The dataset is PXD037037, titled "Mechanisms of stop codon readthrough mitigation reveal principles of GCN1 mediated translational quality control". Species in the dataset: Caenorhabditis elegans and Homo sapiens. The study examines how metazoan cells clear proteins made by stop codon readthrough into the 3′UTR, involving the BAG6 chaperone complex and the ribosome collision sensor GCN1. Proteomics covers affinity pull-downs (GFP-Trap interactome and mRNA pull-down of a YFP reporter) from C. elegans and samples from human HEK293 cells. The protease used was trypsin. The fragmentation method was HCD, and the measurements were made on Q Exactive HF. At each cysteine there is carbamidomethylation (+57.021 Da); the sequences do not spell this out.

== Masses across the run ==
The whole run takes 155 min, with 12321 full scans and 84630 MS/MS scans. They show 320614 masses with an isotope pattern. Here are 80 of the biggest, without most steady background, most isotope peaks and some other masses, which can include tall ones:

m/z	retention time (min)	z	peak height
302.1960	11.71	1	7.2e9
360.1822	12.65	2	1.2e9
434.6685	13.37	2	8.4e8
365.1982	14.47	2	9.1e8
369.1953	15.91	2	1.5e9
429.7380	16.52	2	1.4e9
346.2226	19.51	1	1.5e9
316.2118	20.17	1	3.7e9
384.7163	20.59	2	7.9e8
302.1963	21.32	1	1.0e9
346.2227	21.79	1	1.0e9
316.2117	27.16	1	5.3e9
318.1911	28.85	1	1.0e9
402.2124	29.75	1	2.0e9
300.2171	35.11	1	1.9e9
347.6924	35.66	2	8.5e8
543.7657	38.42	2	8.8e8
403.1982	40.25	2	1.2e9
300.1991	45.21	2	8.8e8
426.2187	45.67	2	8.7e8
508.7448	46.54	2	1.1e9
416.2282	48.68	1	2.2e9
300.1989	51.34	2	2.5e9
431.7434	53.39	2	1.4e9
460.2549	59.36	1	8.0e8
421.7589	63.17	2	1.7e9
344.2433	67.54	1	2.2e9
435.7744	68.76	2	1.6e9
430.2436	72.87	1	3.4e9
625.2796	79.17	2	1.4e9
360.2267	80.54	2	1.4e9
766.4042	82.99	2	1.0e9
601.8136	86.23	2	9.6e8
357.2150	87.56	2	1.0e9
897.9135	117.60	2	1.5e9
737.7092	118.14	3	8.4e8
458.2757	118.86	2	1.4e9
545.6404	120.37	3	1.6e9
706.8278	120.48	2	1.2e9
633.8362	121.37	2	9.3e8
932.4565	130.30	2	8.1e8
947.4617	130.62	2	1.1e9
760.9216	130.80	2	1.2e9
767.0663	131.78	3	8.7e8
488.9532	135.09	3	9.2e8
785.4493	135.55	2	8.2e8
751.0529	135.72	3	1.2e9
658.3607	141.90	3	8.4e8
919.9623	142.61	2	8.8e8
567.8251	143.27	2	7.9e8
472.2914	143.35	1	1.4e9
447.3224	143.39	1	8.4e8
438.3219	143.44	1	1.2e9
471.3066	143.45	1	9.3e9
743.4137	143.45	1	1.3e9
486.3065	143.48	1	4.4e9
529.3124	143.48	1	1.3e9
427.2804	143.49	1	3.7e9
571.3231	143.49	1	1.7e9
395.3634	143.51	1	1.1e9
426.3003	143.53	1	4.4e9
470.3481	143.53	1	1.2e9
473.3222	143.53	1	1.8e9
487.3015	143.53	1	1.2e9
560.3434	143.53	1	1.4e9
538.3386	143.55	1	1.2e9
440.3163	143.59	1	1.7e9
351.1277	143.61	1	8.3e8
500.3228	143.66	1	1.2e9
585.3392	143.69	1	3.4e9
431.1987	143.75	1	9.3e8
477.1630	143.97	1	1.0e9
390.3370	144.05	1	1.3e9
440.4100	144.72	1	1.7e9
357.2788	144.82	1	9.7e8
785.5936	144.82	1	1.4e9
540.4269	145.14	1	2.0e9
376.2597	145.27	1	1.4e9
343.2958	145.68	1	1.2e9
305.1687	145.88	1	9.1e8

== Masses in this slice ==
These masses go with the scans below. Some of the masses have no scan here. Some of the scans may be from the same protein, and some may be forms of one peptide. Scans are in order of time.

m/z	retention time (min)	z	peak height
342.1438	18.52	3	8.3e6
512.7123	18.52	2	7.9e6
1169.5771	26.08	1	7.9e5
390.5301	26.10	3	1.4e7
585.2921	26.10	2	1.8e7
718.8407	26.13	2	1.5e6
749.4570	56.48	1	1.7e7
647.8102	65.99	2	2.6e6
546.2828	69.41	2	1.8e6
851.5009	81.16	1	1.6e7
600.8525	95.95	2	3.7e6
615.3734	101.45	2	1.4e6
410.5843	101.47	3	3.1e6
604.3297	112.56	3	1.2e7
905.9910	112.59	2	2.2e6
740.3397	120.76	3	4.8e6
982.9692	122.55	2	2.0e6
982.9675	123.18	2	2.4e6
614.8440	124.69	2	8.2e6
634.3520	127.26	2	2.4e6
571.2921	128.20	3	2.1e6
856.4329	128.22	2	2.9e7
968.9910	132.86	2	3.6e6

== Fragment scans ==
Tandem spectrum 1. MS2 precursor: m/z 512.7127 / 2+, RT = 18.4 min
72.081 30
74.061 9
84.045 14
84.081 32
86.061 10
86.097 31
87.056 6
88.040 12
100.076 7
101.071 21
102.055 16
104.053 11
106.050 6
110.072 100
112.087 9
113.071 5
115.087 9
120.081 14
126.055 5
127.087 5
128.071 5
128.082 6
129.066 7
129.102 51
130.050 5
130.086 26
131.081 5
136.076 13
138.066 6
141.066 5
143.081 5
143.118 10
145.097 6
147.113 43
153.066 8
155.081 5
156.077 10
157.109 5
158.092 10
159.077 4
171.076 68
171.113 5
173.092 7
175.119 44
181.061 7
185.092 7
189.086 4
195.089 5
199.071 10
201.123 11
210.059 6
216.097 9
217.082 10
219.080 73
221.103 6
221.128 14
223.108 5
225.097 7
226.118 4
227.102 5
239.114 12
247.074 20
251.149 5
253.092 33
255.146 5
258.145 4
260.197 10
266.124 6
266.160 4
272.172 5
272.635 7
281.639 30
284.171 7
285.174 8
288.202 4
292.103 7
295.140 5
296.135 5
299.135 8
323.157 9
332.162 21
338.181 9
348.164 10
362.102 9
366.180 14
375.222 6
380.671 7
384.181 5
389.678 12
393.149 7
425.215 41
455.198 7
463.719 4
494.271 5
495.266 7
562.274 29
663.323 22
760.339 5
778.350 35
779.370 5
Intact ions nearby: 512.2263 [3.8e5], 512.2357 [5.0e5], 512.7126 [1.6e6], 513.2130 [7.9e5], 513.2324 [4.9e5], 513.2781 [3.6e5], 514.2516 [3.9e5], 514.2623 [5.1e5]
Best match: DMDTHSYR
Est. probability: 99%
Close rivals: none
Peak assignments: {"175.119": "y1", "338.181": "y2", "425.215": "y3", "562.274": "y4", "281.639": "y4 2+", "663.323": "y5", "332.162": "y5 2+", "778.350": "y6", "389.678": "y6 2+", "455.198": "y7 2+", "247.074": "b2", "362.102": "b3", "157.109": "y1-H2O", "158.092": "y1-NH3", "272.635": "y4-H2O 2+", "323.157": "y5-H2O 2+", "760.339": "y6-H2O", "380.671": "y6-H2O 2+", "88.040": "a1", "219.080": "a2", "74.061": "imm(T)", "104.053": "imm(M)", "110.072": "imm(H)", "112.087": "imm(R-NH3)", "136.076": "imm(Y)"}

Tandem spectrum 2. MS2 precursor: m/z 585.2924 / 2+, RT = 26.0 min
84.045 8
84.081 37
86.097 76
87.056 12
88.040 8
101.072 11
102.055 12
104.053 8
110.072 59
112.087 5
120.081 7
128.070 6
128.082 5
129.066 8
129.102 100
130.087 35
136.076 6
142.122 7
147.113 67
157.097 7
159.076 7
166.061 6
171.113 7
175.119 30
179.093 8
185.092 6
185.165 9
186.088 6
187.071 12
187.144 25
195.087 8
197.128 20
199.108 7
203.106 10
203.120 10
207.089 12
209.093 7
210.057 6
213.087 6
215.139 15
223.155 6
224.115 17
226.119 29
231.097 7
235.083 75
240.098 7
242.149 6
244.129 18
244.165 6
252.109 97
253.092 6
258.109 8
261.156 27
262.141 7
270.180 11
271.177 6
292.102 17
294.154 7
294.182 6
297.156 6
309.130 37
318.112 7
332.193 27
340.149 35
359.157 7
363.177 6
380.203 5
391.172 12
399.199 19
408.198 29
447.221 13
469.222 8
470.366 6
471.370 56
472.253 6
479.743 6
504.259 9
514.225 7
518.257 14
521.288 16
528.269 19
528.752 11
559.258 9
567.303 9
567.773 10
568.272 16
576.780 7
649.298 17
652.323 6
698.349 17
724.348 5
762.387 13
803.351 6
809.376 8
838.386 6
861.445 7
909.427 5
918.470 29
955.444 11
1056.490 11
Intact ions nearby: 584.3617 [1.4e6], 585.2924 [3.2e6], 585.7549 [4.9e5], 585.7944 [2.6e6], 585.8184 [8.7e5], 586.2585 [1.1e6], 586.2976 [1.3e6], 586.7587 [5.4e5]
Best match: NHGVIMADANK
Est. probability: 99%
Close rivals: none
Peak assignments: {"147.113": "y1", "261.156": "y2", "332.193": "y3", "447.221": "y4", "518.257": "y5", "649.298": "y6", "762.387": "y7", "861.445": "y8", "918.470": "y9", "528.269": "y10 2+", "252.109": "b2", "309.130": "b3", "408.198": "b4", "521.288": "b5", "652.323": "b6", "838.386": "b8", "909.427": "b9", "129.102": "y1-H2O", "130.087": "y1-NH3", "244.129": "y2-NH3", "235.083": "b2-NH3", "292.102": "b3-NH3", "391.172": "b4-NH3", "504.259": "b5-NH3", "87.056": "a1", "224.115": "a2", "380.203": "a4", "576.780": "parent-NH3 2+", "157.097": "internal GV", "159.076": "internal AD-CO", "186.088": "internal AN", "187.071": "internal AD", "195.087": "internal HG", "258.109": "internal ADA", "270.180": "internal GVI", "294.154": "internal HGV", "318.112": "internal MAD", "84.081": "imm(K-NH3)", "86.097": "imm(L/I)", "88.040": "imm(D)", "104.053": "imm(M)", "110.072": "imm(H)"}

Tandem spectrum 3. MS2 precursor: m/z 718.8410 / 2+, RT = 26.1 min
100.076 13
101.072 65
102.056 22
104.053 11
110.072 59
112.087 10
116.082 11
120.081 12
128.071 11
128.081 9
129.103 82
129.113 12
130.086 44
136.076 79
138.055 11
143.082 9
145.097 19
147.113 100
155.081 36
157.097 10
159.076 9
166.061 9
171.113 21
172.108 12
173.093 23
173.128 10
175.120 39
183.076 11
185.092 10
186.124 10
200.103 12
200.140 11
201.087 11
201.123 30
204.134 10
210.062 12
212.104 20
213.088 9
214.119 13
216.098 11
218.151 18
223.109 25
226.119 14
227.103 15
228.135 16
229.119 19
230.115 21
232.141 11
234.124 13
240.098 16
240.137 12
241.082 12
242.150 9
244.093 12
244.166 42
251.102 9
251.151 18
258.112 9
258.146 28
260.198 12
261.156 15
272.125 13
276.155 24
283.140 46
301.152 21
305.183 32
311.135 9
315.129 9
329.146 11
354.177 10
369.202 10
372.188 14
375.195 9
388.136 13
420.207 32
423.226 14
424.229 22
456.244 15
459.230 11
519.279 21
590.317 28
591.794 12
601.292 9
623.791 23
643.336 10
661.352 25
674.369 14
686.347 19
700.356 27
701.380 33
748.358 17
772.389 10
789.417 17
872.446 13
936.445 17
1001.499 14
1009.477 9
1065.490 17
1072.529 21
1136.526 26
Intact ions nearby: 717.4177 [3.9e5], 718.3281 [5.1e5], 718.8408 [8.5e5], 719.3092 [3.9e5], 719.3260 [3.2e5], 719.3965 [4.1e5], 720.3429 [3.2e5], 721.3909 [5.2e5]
Best match: ATQAEM(+15.99)QAAVDSAK
Est. probability: 99%
Close rivals: none
Peak assignments: {"147.113": "y1", "218.151": "y2", "305.183": "y3", "420.207": "y4", "519.279": "y5", "590.317": "y6", "661.352": "y7", "789.417": "y8", "936.445": "y9", "1065.490": "y10", "1136.526": "y11", "173.093": "b2", "301.152": "b3", "372.188": "b4", "129.103": "y1-H2O", "130.086": "y1-NH3", "200.140": "y2-H2O", "201.123": "y2-NH3", "643.336": "y7-H2O", "772.389": "y8-NH3", "872.446": "y9-CH4SO", "1001.499": "y10-CH4SO", "1072.529": "y11-CH4SO", "623.791": "y12-H2O 2+", "155.081": "b2-H2O", "283.140": "b3-H2O", "354.177": "b4-H2O", "145.097": "a2", "242.150": "internal AAV", "311.135": "internal QAE-H2O", "329.146": "internal QAE", "101.072": "imm(Q)", "102.056": "imm(E)", "104.053": "imm(M)"}

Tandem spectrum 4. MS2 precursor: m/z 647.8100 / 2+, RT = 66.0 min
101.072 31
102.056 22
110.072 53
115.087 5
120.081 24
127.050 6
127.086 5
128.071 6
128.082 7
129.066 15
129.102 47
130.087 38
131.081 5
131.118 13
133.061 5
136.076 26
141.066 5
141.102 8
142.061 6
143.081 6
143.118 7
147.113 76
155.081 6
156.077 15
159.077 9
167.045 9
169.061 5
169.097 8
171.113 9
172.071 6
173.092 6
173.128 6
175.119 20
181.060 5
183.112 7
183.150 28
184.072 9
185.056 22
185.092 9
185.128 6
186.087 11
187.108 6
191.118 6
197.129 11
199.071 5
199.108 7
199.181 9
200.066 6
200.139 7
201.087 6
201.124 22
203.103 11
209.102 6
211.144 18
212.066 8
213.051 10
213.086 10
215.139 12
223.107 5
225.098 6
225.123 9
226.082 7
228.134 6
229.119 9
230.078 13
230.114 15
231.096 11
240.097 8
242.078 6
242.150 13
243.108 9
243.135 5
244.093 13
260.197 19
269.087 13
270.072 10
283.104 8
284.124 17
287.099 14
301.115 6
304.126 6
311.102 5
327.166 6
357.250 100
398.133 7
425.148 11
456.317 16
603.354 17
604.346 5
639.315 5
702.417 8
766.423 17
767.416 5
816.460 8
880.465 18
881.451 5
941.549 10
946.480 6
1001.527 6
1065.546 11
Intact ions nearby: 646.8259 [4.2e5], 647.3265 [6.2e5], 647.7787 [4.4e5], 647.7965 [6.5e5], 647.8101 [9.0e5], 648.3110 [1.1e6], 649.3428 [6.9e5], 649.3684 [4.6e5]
Best match: NN(+0.98)GQNYM(+15.99)VPIK
Est. probability: 85%
Close rivals: N(+0.98)NGQNYM(+15.99)VPIK (prob. 10%)
Peak assignments for the leading candidate: {"147.113": "y1", "260.197": "y2", "357.250": "y3", "456.317": "y4", "603.354": "y5", "766.423": "y6", "880.465": "y7", "1065.546": "y9", "230.078": "b2", "287.099": "b3", "129.102": "y1-H2O", "130.087": "y1-NH3", "702.417": "y6-CH4SO", "816.460": "y7-CH4SO", "212.066": "b2-H2O", "213.051": "b2-NH3", "269.087": "b3-H2O", "270.072": "b3-NH3", "398.133": "b4-NH3", "301.115": "internal N(+0.98)GQ", "425.148": "internal NYM(+15.99)", "101.072": "imm(Q)", "136.076": "imm(Y)"}

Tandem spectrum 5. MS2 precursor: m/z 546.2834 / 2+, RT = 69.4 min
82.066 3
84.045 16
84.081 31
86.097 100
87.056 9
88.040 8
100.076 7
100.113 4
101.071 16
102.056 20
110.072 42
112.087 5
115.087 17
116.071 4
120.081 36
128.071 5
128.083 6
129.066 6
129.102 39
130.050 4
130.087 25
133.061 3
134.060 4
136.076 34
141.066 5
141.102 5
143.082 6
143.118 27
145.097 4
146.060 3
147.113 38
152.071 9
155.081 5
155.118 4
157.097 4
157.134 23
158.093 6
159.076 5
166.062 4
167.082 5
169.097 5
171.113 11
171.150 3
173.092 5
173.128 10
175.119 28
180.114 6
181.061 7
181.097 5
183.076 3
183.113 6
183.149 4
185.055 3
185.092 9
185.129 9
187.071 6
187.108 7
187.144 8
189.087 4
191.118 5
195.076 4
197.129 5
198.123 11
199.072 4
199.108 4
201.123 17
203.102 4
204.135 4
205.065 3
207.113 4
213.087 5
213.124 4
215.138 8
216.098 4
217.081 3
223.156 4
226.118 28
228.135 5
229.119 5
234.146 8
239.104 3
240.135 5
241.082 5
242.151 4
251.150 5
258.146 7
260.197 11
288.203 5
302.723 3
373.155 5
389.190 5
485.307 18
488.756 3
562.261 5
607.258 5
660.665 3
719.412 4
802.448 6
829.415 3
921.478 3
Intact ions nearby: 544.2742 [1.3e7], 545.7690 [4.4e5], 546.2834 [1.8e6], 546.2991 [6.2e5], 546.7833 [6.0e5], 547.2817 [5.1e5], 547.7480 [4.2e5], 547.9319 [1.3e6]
Best match: PQM(+15.99)SFPQLK
Est. probability: 95%
Close rivals: none
Peak assignments: {"147.113": "y1", "260.197": "y2", "485.307": "y4", "719.412": "y6", "226.118": "b2", "373.155": "b3", "607.258": "b5", "129.102": "y1-H2O", "130.087": "y1-NH3", "802.448": "y7-CH4SO", "488.756": "y8-H2O 2+", "198.123": "a2", "84.045": "imm(Q-NH3)", "84.081": "imm(K-NH3)", "86.097": "imm(L/I)", "101.071": "imm(Q)", "120.081": "imm(F)"}

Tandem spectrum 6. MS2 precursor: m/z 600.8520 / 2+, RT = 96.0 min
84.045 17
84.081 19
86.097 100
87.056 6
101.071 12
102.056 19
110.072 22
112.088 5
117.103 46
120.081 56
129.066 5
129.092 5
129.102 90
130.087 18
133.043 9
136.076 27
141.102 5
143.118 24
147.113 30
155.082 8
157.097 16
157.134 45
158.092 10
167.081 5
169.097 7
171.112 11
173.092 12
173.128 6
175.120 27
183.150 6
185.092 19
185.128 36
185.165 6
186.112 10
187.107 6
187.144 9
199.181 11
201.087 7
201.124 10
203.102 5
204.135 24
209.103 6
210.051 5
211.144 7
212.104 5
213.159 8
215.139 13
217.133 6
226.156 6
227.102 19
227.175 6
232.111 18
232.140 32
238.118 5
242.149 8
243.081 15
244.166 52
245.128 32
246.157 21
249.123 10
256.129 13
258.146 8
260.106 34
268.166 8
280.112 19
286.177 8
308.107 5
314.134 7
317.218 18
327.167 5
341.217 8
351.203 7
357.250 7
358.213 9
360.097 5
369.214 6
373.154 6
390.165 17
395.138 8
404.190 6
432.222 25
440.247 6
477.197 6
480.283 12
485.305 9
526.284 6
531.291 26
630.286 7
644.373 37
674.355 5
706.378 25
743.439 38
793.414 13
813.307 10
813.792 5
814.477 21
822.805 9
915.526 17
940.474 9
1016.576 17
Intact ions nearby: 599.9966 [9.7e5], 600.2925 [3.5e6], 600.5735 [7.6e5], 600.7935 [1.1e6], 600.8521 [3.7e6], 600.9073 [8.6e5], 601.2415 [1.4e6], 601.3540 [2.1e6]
Best match: ALTTAVLVGEAR
Est. probability: 99%
Close rivals: none
Peak assignments: {"175.120": "y1", "246.157": "y2", "432.222": "y4", "531.291": "y5", "644.373": "y6", "743.439": "y7", "814.477": "y8", "915.526": "y9", "1016.576": "y10", "185.128": "b2", "286.177": "b3", "158.092": "y1-NH3", "268.166": "b3-H2O", "369.214": "b4-H2O", "440.247": "b5-H2O", "157.134": "a2", "84.045": "imm(E-H2O)", "86.097": "imm(L/I)", "102.056": "imm(E)", "112.088": "imm(R-NH3)"}

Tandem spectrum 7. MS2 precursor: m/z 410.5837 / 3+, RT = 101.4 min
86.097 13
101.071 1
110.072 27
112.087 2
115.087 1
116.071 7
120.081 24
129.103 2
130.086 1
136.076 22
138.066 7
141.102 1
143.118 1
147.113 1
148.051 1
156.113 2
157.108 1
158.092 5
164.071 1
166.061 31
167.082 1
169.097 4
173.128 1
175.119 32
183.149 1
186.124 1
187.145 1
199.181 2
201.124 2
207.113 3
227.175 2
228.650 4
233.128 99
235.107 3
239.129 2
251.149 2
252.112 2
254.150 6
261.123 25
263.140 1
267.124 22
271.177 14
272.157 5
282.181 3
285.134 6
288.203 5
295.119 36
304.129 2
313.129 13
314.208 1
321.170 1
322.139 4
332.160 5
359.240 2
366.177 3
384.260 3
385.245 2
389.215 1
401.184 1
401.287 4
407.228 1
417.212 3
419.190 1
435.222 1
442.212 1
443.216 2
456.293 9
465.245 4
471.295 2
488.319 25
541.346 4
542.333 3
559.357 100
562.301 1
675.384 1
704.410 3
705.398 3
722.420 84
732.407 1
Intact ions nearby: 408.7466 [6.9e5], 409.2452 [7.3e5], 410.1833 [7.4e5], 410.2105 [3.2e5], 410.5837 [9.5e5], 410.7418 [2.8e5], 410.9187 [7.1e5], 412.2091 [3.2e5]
Best match: LHDVPIVPALR
Est. probability: 99%
Close rivals: none
Peak assignments: {"175.119": "y1", "288.203": "y2", "359.240": "y3", "456.293": "y4", "228.650": "y4 2+", "251.149": "b2", "366.177": "b3", "465.245": "b4", "233.128": "b4 2+", "562.301": "b5", "675.384": "b6", "157.108": "y1-H2O", "158.092": "y1-NH3", "271.177": "y2-NH3", "282.181": "internal PAL", "86.097": "imm(L/I)", "110.072": "imm(H)", "112.087": "imm(R-NH3)"}

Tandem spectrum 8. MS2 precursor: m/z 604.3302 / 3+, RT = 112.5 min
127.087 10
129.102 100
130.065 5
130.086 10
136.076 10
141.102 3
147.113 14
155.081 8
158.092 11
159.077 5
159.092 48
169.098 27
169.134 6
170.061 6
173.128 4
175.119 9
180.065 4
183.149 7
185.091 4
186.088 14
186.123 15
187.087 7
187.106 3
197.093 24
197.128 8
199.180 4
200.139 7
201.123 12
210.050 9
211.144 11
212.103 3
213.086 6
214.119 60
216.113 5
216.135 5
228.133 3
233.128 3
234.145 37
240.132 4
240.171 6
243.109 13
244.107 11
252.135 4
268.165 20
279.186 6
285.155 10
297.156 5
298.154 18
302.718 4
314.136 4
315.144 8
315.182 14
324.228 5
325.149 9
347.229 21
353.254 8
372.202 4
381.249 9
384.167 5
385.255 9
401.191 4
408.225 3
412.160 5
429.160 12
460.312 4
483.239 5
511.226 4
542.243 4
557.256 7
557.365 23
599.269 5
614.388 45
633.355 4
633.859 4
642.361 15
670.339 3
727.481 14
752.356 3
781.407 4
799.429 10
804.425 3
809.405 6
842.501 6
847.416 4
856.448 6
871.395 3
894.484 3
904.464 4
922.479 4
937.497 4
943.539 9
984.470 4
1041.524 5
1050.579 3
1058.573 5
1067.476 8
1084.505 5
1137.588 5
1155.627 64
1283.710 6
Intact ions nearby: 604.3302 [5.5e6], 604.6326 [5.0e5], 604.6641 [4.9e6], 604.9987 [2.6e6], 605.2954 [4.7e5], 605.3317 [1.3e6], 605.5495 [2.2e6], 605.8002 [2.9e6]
Best match: VNAGWKPDTDIGPLISK
Est. probability: 99%
Close rivals: none
Peak assignments: {"147.113": "y1", "234.145": "y2", "347.229": "y3", "460.312": "y4", "557.365": "y5", "279.186": "y5 2+", "614.388": "y6", "842.501": "y8", "943.539": "y9", "1058.573": "y10", "1155.627": "y11", "1283.710": "y12", "642.361": "y12 2+", "799.429": "y15 2+", "856.448": "y16 2+", "214.119": "b2", "285.155": "b3", "1084.505": "b10", "129.102": "y1-H2O", "130.086": "y1-NH3", "216.135": "y2-H2O", "633.355": "y12-H2O 2+", "197.093": "b2-NH3", "325.149": "b4-NH3", "511.226": "b5-NH3", "1067.476": "b10-NH3", "186.123": "a2", "127.087": "internal GP-CO", "155.081": "internal GP", "158.092": "internal NA-CO", "173.128": "internal IS-CO", "183.149": "internal PL-CO", "185.091": "internal PD-CO", "186.088": "internal NA", "201.123": "internal IS", "211.144": "internal PL", "213.086": "internal PD", "216.113": "internal GW-CO", "243.109": "internal NAG", "244.107": "internal GW", "268.165": "internal IGP", "314.136": "internal PDT", "315.144": "internal AGW", "315.182": "internal WK", "324.228": "internal PLI", "372.202": "internal GWK", "381.249": "internal IGPL", "429.160": "internal PDTD", "542.243": "internal PDTDI", "599.269": "internal PDTDIG", "159.092": "imm(W)", "633.859": "y12-H2O 2+ 13C"}

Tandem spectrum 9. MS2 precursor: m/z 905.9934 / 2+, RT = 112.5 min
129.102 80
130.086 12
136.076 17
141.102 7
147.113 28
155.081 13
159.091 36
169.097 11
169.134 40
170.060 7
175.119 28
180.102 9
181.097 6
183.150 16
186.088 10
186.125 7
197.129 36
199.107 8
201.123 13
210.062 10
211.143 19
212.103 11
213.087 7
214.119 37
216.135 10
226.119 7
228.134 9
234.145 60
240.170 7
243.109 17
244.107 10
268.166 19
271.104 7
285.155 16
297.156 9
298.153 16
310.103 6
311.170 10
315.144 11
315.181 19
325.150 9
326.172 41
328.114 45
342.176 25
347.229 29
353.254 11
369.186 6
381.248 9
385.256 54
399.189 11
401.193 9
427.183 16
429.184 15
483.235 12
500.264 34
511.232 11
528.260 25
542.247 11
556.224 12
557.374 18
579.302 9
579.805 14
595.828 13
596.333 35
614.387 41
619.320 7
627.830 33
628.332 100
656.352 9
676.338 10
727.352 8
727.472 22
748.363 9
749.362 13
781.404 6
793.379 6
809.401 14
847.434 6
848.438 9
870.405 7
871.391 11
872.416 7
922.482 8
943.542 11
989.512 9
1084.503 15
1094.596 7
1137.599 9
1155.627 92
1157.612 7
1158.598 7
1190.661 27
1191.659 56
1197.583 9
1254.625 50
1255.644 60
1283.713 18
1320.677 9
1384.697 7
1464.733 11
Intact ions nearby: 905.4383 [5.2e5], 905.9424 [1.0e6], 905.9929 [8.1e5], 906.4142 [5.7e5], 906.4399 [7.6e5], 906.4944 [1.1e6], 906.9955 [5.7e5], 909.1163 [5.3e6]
The same neutral mass as scan 8, at another charge and at about the same time. Recurring here: that scan's y1, y2, y3, y5, y6, y9, y11 and y12.
Best match: VNAGWKPDTDIGPLISK
Est. probability: 99%
Close rivals: none
Peak assignments: {"147.113": "y1", "234.145": "y2", "347.229": "y3", "557.374": "y5", "614.387": "y6", "727.472": "y7", "943.542": "y9", "1155.627": "y11", "1283.713": "y12", "214.119": "b2", "285.155": "b3", "342.176": "b4", "528.260": "b5", "656.352": "b6", "1084.503": "b10", "1197.583": "b11", "1254.625": "b12", "676.338": "b13 2+", "1464.733": "b14", "129.102": "y1-H2O", "130.086": "y1-NH3", "216.135": "y2-H2O", "1137.599": "y11-H2O", "325.150": "b4-NH3", "511.232": "b5-NH3", "186.125": "a2", "500.264": "a5", "243.109": "internal NAG", "268.166": "internal IGP", "315.144": "internal AGW", "381.248": "internal IGPL", "542.247": "internal PDTDI", "159.091": "imm(W)"}
Probably mixed in: DDPVEPPNVVTM(+15.99)DPIR (2+, m/z 905.44): y1 175.119, b3 328.114, y3 385.256, b4 427.183, b5 556.224, y6 748.363, y7 847.434

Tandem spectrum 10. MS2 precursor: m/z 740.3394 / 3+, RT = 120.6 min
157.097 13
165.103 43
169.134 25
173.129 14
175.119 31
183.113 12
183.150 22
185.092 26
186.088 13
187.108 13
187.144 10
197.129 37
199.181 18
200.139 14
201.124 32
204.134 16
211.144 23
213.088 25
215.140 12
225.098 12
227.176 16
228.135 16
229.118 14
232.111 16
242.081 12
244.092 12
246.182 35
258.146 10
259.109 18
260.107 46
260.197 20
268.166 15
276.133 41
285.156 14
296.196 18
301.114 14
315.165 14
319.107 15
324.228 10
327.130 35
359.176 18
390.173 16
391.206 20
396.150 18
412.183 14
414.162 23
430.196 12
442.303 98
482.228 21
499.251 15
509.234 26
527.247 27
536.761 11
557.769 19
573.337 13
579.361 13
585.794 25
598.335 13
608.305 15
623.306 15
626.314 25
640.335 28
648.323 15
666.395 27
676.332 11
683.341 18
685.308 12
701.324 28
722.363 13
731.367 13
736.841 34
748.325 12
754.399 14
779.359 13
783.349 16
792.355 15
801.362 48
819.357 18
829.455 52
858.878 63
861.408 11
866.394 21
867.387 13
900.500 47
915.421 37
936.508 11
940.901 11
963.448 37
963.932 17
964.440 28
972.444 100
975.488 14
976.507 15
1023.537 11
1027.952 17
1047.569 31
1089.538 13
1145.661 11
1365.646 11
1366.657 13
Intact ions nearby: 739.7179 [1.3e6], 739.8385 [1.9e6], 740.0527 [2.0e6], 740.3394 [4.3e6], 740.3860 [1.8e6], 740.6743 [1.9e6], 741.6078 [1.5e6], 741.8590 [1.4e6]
Best match: FQNLDEASAEAFDREFSSR
Est. probability: 99%
Close rivals: none
Peak assignments: {"175.119": "y1", "391.206": "y6 2+", "557.769": "y9 2+", "701.324": "y12 2+", "736.841": "y13 2+", "801.362": "y14 2+", "858.878": "y15 2+", "915.421": "y16 2+", "972.444": "y17 2+", "276.133": "b2", "390.173": "b3", "792.355": "y14-H2O 2+", "963.448": "y17-H2O 2+", "963.932": "y17-NH3 2+", "1027.952": "y18-NH3 2+", "259.109": "b2-NH3", "964.440": "y17-NH3 2+ 13C"}
Probably mixed in: VPDNSIIIGNM(+15.99)FAYSHPVVK (3+, m/z 739.72): b2 197.129, y2 246.182, y4 442.303, y5 579.361, b6 626.314, y6 666.395, y7 829.455, y8 900.500, y9 1047.569

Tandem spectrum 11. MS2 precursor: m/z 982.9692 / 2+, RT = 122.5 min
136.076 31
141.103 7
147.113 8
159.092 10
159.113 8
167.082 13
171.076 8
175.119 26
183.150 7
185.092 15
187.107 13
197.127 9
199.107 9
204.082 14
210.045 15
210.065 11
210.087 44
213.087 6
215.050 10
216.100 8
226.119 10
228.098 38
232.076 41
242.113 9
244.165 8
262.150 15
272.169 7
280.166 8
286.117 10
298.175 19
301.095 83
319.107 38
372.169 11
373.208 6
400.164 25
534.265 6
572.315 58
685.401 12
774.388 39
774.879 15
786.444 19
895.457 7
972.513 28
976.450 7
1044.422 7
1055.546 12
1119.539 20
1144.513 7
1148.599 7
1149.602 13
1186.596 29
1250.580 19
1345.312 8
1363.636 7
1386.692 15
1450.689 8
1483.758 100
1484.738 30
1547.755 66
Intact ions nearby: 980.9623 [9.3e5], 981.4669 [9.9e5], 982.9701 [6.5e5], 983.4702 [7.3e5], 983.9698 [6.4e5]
Best match: ACSVPSLMM(+15.99)GETLPNVSR
Est. probability: 95%
Close rivals: none
Peak assignments: {"175.119": "y1", "262.150": "y2", "572.315": "y5", "685.401": "y6", "786.444": "y7", "972.513": "y9", "1119.539": "y10", "1250.580": "y11", "1450.689": "y13", "1547.755": "y14", "774.388": "y14 2+", "232.076": "b2", "319.107": "b3", "1055.546": "y10-CH4SO", "1186.596": "y11-CH4SO", "1483.758": "y14-CH4SO", "301.095": "b3-H2O", "400.164": "b4-H2O", "204.082": "a2", "159.113": "internal SV-CO", "167.082": "internal PS-H2O", "185.092": "internal PS", "187.107": "internal SV", "197.127": "internal VP", "280.166": "internal PSL-H2O", "298.175": "internal PSL"}

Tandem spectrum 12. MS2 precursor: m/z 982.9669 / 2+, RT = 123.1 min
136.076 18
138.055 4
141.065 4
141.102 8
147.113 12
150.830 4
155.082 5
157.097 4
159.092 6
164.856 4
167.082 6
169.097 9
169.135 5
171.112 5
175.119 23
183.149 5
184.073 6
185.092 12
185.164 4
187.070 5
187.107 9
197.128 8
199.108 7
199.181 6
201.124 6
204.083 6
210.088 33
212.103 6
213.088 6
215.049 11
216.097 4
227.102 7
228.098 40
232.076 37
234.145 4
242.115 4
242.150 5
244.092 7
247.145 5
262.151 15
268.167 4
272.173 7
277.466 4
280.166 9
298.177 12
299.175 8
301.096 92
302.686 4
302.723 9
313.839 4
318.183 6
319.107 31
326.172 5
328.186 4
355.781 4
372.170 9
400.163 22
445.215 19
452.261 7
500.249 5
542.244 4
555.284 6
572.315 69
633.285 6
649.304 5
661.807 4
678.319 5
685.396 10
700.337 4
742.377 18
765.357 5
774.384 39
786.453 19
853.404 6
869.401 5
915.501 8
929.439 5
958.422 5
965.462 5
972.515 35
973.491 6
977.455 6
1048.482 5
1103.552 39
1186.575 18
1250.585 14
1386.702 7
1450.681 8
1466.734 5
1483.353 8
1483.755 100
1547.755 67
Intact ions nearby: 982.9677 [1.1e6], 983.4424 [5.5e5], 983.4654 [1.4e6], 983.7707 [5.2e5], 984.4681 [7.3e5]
The same precursor as scan 11. A modification may sit on another residue here, which would move the fragments between the two sites. The peaks in common include scan 11's y2, y5, y6, y7, y9, y11, y14 and y14 2+.
Best match: ACSVPSLM(+15.99)MGETLPNVSR
Est. probability: 99%
Close rivals: none
Peak assignments: {"175.119": "y1", "262.151": "y2", "572.315": "y5", "685.396": "y6", "786.453": "y7", "915.501": "y8", "972.515": "y9", "1103.552": "y10", "1250.585": "y11", "1547.755": "y14", "774.384": "y14 2+", "232.076": "b2", "319.107": "b3", "555.284": "y5-NH3", "1386.702": "y13-CH4SO", "1483.755": "y14-CH4SO", "742.377": "y14-CH4SO 2+", "301.096": "b3-H2O", "400.163": "b4-H2O", "204.083": "a2", "157.097": "internal PS-CO", "167.082": "internal PS-H2O", "169.097": "internal SV-H2O", "169.135": "internal VP-CO", "185.092": "internal PS", "187.070": "internal GE", "187.107": "internal SV", "197.128": "internal VP", "201.124": "internal SL", "212.103": "internal PN", "280.166": "internal PSL-H2O", "298.177": "internal PSL", "445.215": "internal PSLM(+15.99)"}

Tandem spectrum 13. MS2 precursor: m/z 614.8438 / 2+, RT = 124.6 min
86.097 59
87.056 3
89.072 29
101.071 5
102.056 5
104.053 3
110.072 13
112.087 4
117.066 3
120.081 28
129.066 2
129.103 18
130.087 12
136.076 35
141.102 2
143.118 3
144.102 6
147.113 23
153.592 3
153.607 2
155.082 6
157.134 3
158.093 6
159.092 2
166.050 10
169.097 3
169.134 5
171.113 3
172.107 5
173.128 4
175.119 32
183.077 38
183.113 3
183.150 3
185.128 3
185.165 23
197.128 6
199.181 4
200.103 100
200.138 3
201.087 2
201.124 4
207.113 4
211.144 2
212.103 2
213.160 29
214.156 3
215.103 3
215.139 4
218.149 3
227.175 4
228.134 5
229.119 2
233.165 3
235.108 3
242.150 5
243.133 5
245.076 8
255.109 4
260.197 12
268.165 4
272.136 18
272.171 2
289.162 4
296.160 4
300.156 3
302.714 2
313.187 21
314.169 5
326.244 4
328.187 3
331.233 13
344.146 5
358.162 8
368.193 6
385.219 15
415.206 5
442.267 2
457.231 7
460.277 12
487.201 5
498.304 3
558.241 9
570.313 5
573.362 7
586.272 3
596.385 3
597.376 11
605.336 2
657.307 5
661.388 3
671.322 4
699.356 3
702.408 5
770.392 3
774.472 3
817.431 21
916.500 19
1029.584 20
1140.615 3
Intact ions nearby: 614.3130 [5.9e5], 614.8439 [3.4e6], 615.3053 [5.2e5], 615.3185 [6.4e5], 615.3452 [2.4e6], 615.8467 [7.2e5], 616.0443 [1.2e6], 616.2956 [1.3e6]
Best match: AQLVDEIEALK
Est. probability: 99%
Close rivals: none
Peak assignments: {"147.113": "y1", "260.197": "y2", "331.233": "y3", "460.277": "y4", "573.362": "y5", "702.408": "y6", "817.431": "y7", "916.500": "y8", "1029.584": "y9", "200.103": "b2", "313.187": "b3", "129.103": "y1-H2O", "130.087": "y1-NH3", "442.267": "y4-H2O", "1140.615": "y10-NH3", "183.077": "b2-NH3", "296.160": "b3-NH3", "172.107": "a2", "157.134": "internal AL-CO", "185.128": "internal AL", "185.165": "internal LV-CO", "201.087": "internal EA", "213.160": "internal LV", "214.156": "internal QL-CO", "215.103": "internal VD", "215.139": "internal EI-CO", "242.150": "internal QL", "243.133": "internal EI", "245.076": "internal DE", "314.169": "internal IEA", "328.187": "internal LVD", "344.146": "internal VDE", "358.162": "internal DEI", "457.231": "internal LVDE", "487.201": "internal DEIE", "86.097": "imm(L/I)", "101.071": "imm(Q)", "102.056": "imm(E)"}

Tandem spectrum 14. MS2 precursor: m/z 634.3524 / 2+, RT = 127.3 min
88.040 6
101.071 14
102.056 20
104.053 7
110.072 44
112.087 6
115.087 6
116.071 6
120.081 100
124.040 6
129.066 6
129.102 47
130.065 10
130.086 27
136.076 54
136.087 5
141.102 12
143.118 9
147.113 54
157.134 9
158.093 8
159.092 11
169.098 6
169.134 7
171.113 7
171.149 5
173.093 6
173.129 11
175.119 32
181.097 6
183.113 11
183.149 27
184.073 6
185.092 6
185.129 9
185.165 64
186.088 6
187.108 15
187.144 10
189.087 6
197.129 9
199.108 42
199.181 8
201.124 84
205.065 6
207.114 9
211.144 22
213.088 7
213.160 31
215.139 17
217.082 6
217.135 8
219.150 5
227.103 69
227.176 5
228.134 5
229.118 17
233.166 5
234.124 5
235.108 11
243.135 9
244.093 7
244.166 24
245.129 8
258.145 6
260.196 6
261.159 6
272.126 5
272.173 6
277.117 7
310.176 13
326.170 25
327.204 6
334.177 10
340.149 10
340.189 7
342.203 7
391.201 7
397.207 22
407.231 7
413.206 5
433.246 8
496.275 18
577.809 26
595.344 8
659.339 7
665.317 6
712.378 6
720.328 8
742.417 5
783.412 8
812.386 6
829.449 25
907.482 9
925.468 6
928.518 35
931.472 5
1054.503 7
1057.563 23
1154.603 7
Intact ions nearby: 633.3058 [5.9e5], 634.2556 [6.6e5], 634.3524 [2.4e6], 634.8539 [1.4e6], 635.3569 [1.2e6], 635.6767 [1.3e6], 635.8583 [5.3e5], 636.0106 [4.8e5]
Best match: IPEVSFVVSYK
Est. probability: 99%
Close rivals: none
Peak assignments: {"147.113": "y1", "310.176": "y2", "397.207": "y3", "496.275": "y4", "595.344": "y5", "742.417": "y6", "829.449": "y7", "928.518": "y8", "1057.563": "y9", "1154.603": "y10", "577.809": "y10 2+", "211.144": "b2", "340.189": "b3", "129.102": "y1-H2O", "130.086": "y1-NH3", "183.149": "a2", "326.170": "internal PEV", "334.177": "internal VSF", "413.206": "internal PEVS", "433.246": "internal VSFV", "659.339": "internal PEVSFV", "102.056": "imm(E)", "120.081": "imm(F)", "136.076": "imm(Y)"}

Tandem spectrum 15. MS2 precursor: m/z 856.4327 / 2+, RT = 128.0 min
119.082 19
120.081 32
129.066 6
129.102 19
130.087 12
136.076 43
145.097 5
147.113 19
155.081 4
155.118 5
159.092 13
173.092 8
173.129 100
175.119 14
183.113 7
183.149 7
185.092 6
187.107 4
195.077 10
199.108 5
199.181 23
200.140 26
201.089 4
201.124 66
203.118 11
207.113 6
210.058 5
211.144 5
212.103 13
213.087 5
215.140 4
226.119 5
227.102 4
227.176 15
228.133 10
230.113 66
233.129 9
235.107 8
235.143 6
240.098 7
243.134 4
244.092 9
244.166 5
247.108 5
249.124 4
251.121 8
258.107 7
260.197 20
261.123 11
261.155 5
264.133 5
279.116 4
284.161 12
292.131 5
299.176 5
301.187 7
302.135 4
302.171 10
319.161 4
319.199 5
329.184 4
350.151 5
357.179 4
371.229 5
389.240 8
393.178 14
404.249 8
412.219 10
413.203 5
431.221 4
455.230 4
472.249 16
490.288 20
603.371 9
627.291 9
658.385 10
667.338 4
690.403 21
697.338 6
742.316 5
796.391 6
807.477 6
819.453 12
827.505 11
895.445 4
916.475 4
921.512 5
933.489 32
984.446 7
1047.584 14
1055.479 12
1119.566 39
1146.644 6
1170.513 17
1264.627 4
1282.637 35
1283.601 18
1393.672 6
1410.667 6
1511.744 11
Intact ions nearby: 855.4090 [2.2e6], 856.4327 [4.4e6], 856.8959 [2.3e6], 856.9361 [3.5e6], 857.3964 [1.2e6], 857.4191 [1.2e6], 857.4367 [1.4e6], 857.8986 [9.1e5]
Best match: TVTQYWNESLTELK
Est. probability: 99%
Close rivals: none
Peak assignments: {"147.113": "y1", "260.197": "y2", "389.240": "y3", "490.288": "y4", "603.371": "y5", "690.403": "y6", "819.453": "y7", "933.489": "y8", "1119.566": "y9", "1282.637": "y10", "1511.744": "y12", "201.124": "b2", "302.171": "b3", "129.102": "y1-H2O", "130.087": "y1-NH3", "371.229": "y3-H2O", "1264.627": "y10-H2O", "1393.672": "y11-NH3", "697.338": "y11-NH3 2+", "183.113": "b2-H2O", "284.161": "b3-H2O", "412.219": "b4-H2O", "413.203": "b4-NH3", "173.129": "a2", "212.103": "internal TQ-H2O", "215.140": "internal LT", "230.113": "internal TQ", "243.134": "internal EL", "244.092": "internal NE", "264.133": "internal QY-CO", "292.131": "internal QY", "329.184": "internal VTQ", "350.151": "internal YW", "393.178": "internal TQY", "136.076": "imm(Y)", "159.092": "imm(W)"}

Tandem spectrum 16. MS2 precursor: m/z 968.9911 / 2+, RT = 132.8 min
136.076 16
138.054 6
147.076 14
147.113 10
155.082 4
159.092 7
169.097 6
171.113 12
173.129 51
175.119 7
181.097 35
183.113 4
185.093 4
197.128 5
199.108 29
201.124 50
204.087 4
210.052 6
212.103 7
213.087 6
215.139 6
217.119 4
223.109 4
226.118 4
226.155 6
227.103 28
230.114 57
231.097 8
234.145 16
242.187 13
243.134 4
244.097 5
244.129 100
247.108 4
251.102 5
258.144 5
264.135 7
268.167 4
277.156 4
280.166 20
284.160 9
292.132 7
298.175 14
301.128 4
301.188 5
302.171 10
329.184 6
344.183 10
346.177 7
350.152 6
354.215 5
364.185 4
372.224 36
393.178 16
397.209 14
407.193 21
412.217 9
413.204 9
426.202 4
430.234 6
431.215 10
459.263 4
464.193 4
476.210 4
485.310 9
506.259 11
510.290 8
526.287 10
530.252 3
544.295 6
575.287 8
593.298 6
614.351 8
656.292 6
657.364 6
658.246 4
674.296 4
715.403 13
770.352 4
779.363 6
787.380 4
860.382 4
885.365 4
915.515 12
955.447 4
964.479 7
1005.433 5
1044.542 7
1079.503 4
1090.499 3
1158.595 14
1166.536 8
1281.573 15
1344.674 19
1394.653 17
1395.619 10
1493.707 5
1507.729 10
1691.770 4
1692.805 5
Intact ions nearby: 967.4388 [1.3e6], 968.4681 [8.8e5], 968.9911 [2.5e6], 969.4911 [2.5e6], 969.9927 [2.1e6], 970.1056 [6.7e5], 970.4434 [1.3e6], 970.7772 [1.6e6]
Compared with scan 15, this peptide measures about 225.12 Da heavier. Recurring here: that scan's b2 and b3. Shifted by that mass: scan 15's y1 to 372.224 (y3 here), y2 to 485.310 (y4 here), y3 to 614.351 (y5 here), y4 to 715.403 (y6 here), y6 to 915.515 (y8 here).
Best match: TVTQYWNESLTELKPQ
Est. probability: 99%
Close rivals: none
Peak assignments: {"147.076": "y1", "244.129": "y2", "372.224": "y3", "485.310": "y4", "614.351": "y5", "715.403": "y6", "915.515": "y8", "1044.542": "y9", "1158.595": "y10", "1344.674": "y11", "1507.729": "y12", "201.124": "b2", "302.171": "b3", "430.234": "b4", "593.298": "b5", "779.363": "b6", "226.118": "y2-H2O", "227.103": "y2-NH3", "354.215": "y3-H2O", "183.113": "b2-H2O", "284.160": "b3-H2O", "412.217": "b4-H2O", "413.204": "b4-NH3", "575.287": "b5-H2O", "1005.433": "b8-NH3", "173.129": "a2", "197.128": "internal LT-H2O", "212.103": "internal TQ-H2O", "213.087": "internal TE-H2O", "215.139": "internal LT", "226.155": "internal KP", "230.114": "internal TQ", "231.097": "internal TE", "242.187": "internal LK", "243.134": "internal EL", "264.135": "internal QY-CO", "292.132": "internal QY", "301.128": "internal WN", "329.184": "internal VTQ", "344.183": "internal LTE", "350.152": "internal YW", "393.178": "internal TQY", "431.215": "internal ESLT", "464.193": "internal YWN", "136.076": "imm(Y)", "159.092": "imm(W)"}

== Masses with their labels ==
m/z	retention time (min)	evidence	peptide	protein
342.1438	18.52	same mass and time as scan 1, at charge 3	DMDTHSYR	alh-8
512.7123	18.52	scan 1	DMDTHSYR	alh-8
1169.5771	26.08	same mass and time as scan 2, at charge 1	NHGVIMADANK	alh-8
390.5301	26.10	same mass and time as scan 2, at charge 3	NHGVIMADANK	alh-8
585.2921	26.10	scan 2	NHGVIMADANK	alh-8
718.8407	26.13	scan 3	ATQAEM(+15.99)QAAVDSAK	alh-8
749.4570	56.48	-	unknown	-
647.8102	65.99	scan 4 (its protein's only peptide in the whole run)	NN(+0.98)GQNYM(+15.99)VPIK (site uncertain)	cpi-1 (rests on one peptide)
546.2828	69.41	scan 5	PQM(+15.99)SFPQLK	alh-8
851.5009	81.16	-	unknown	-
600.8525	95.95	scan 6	ALTTAVLVGEAR	alh-8
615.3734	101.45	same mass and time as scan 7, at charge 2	LHDVPIVPALR	grp-1
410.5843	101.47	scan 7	LHDVPIVPALR	grp-1
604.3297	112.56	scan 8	VNAGWKPDTDIGPLISK	alh-8
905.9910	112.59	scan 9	VNAGWKPDTDIGPLISK	alh-8
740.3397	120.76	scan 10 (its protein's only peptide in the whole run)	FQNLDEASAEAFDREFSSR	Myeloid leukemia factor (Q9XXH7) (rests on one peptide)
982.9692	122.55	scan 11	ACSVPSLMM(+15.99)GETLPNVSR	alh-8
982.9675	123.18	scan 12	ACSVPSLM(+15.99)MGETLPNVSR	alh-8
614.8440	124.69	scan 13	AQLVDEIEALK	grp-1
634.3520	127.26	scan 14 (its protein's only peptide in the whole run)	IPEVSFVVSYK	bltp-2 (rests on one peptide)
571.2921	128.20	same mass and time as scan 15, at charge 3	TVTQYWNESLTELK	alh-8
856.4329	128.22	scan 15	TVTQYWNESLTELK	alh-8
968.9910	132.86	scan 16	TVTQYWNESLTELKPQ	alh-8

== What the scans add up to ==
- Scans 1, 2, 3, 5, 6, 8, 9, 11, 12, 15 and 16: 9 peptides of Probable methylmalonate-semialdehyde/malonate-semialdehyde dehydrogenase [acylating], mitochondrial (alh-8, P52713). These scans cover residues 64-77, 138-163, 278-288, 309-320, 335-351 and 501-523 of its 523 residues.
- Scans 7 and 13: 2 peptides of GTP exchange factor for ARFs 1 (grp-1, P34512). These scans cover residues 27-37 and 134-144 of its 393 residues.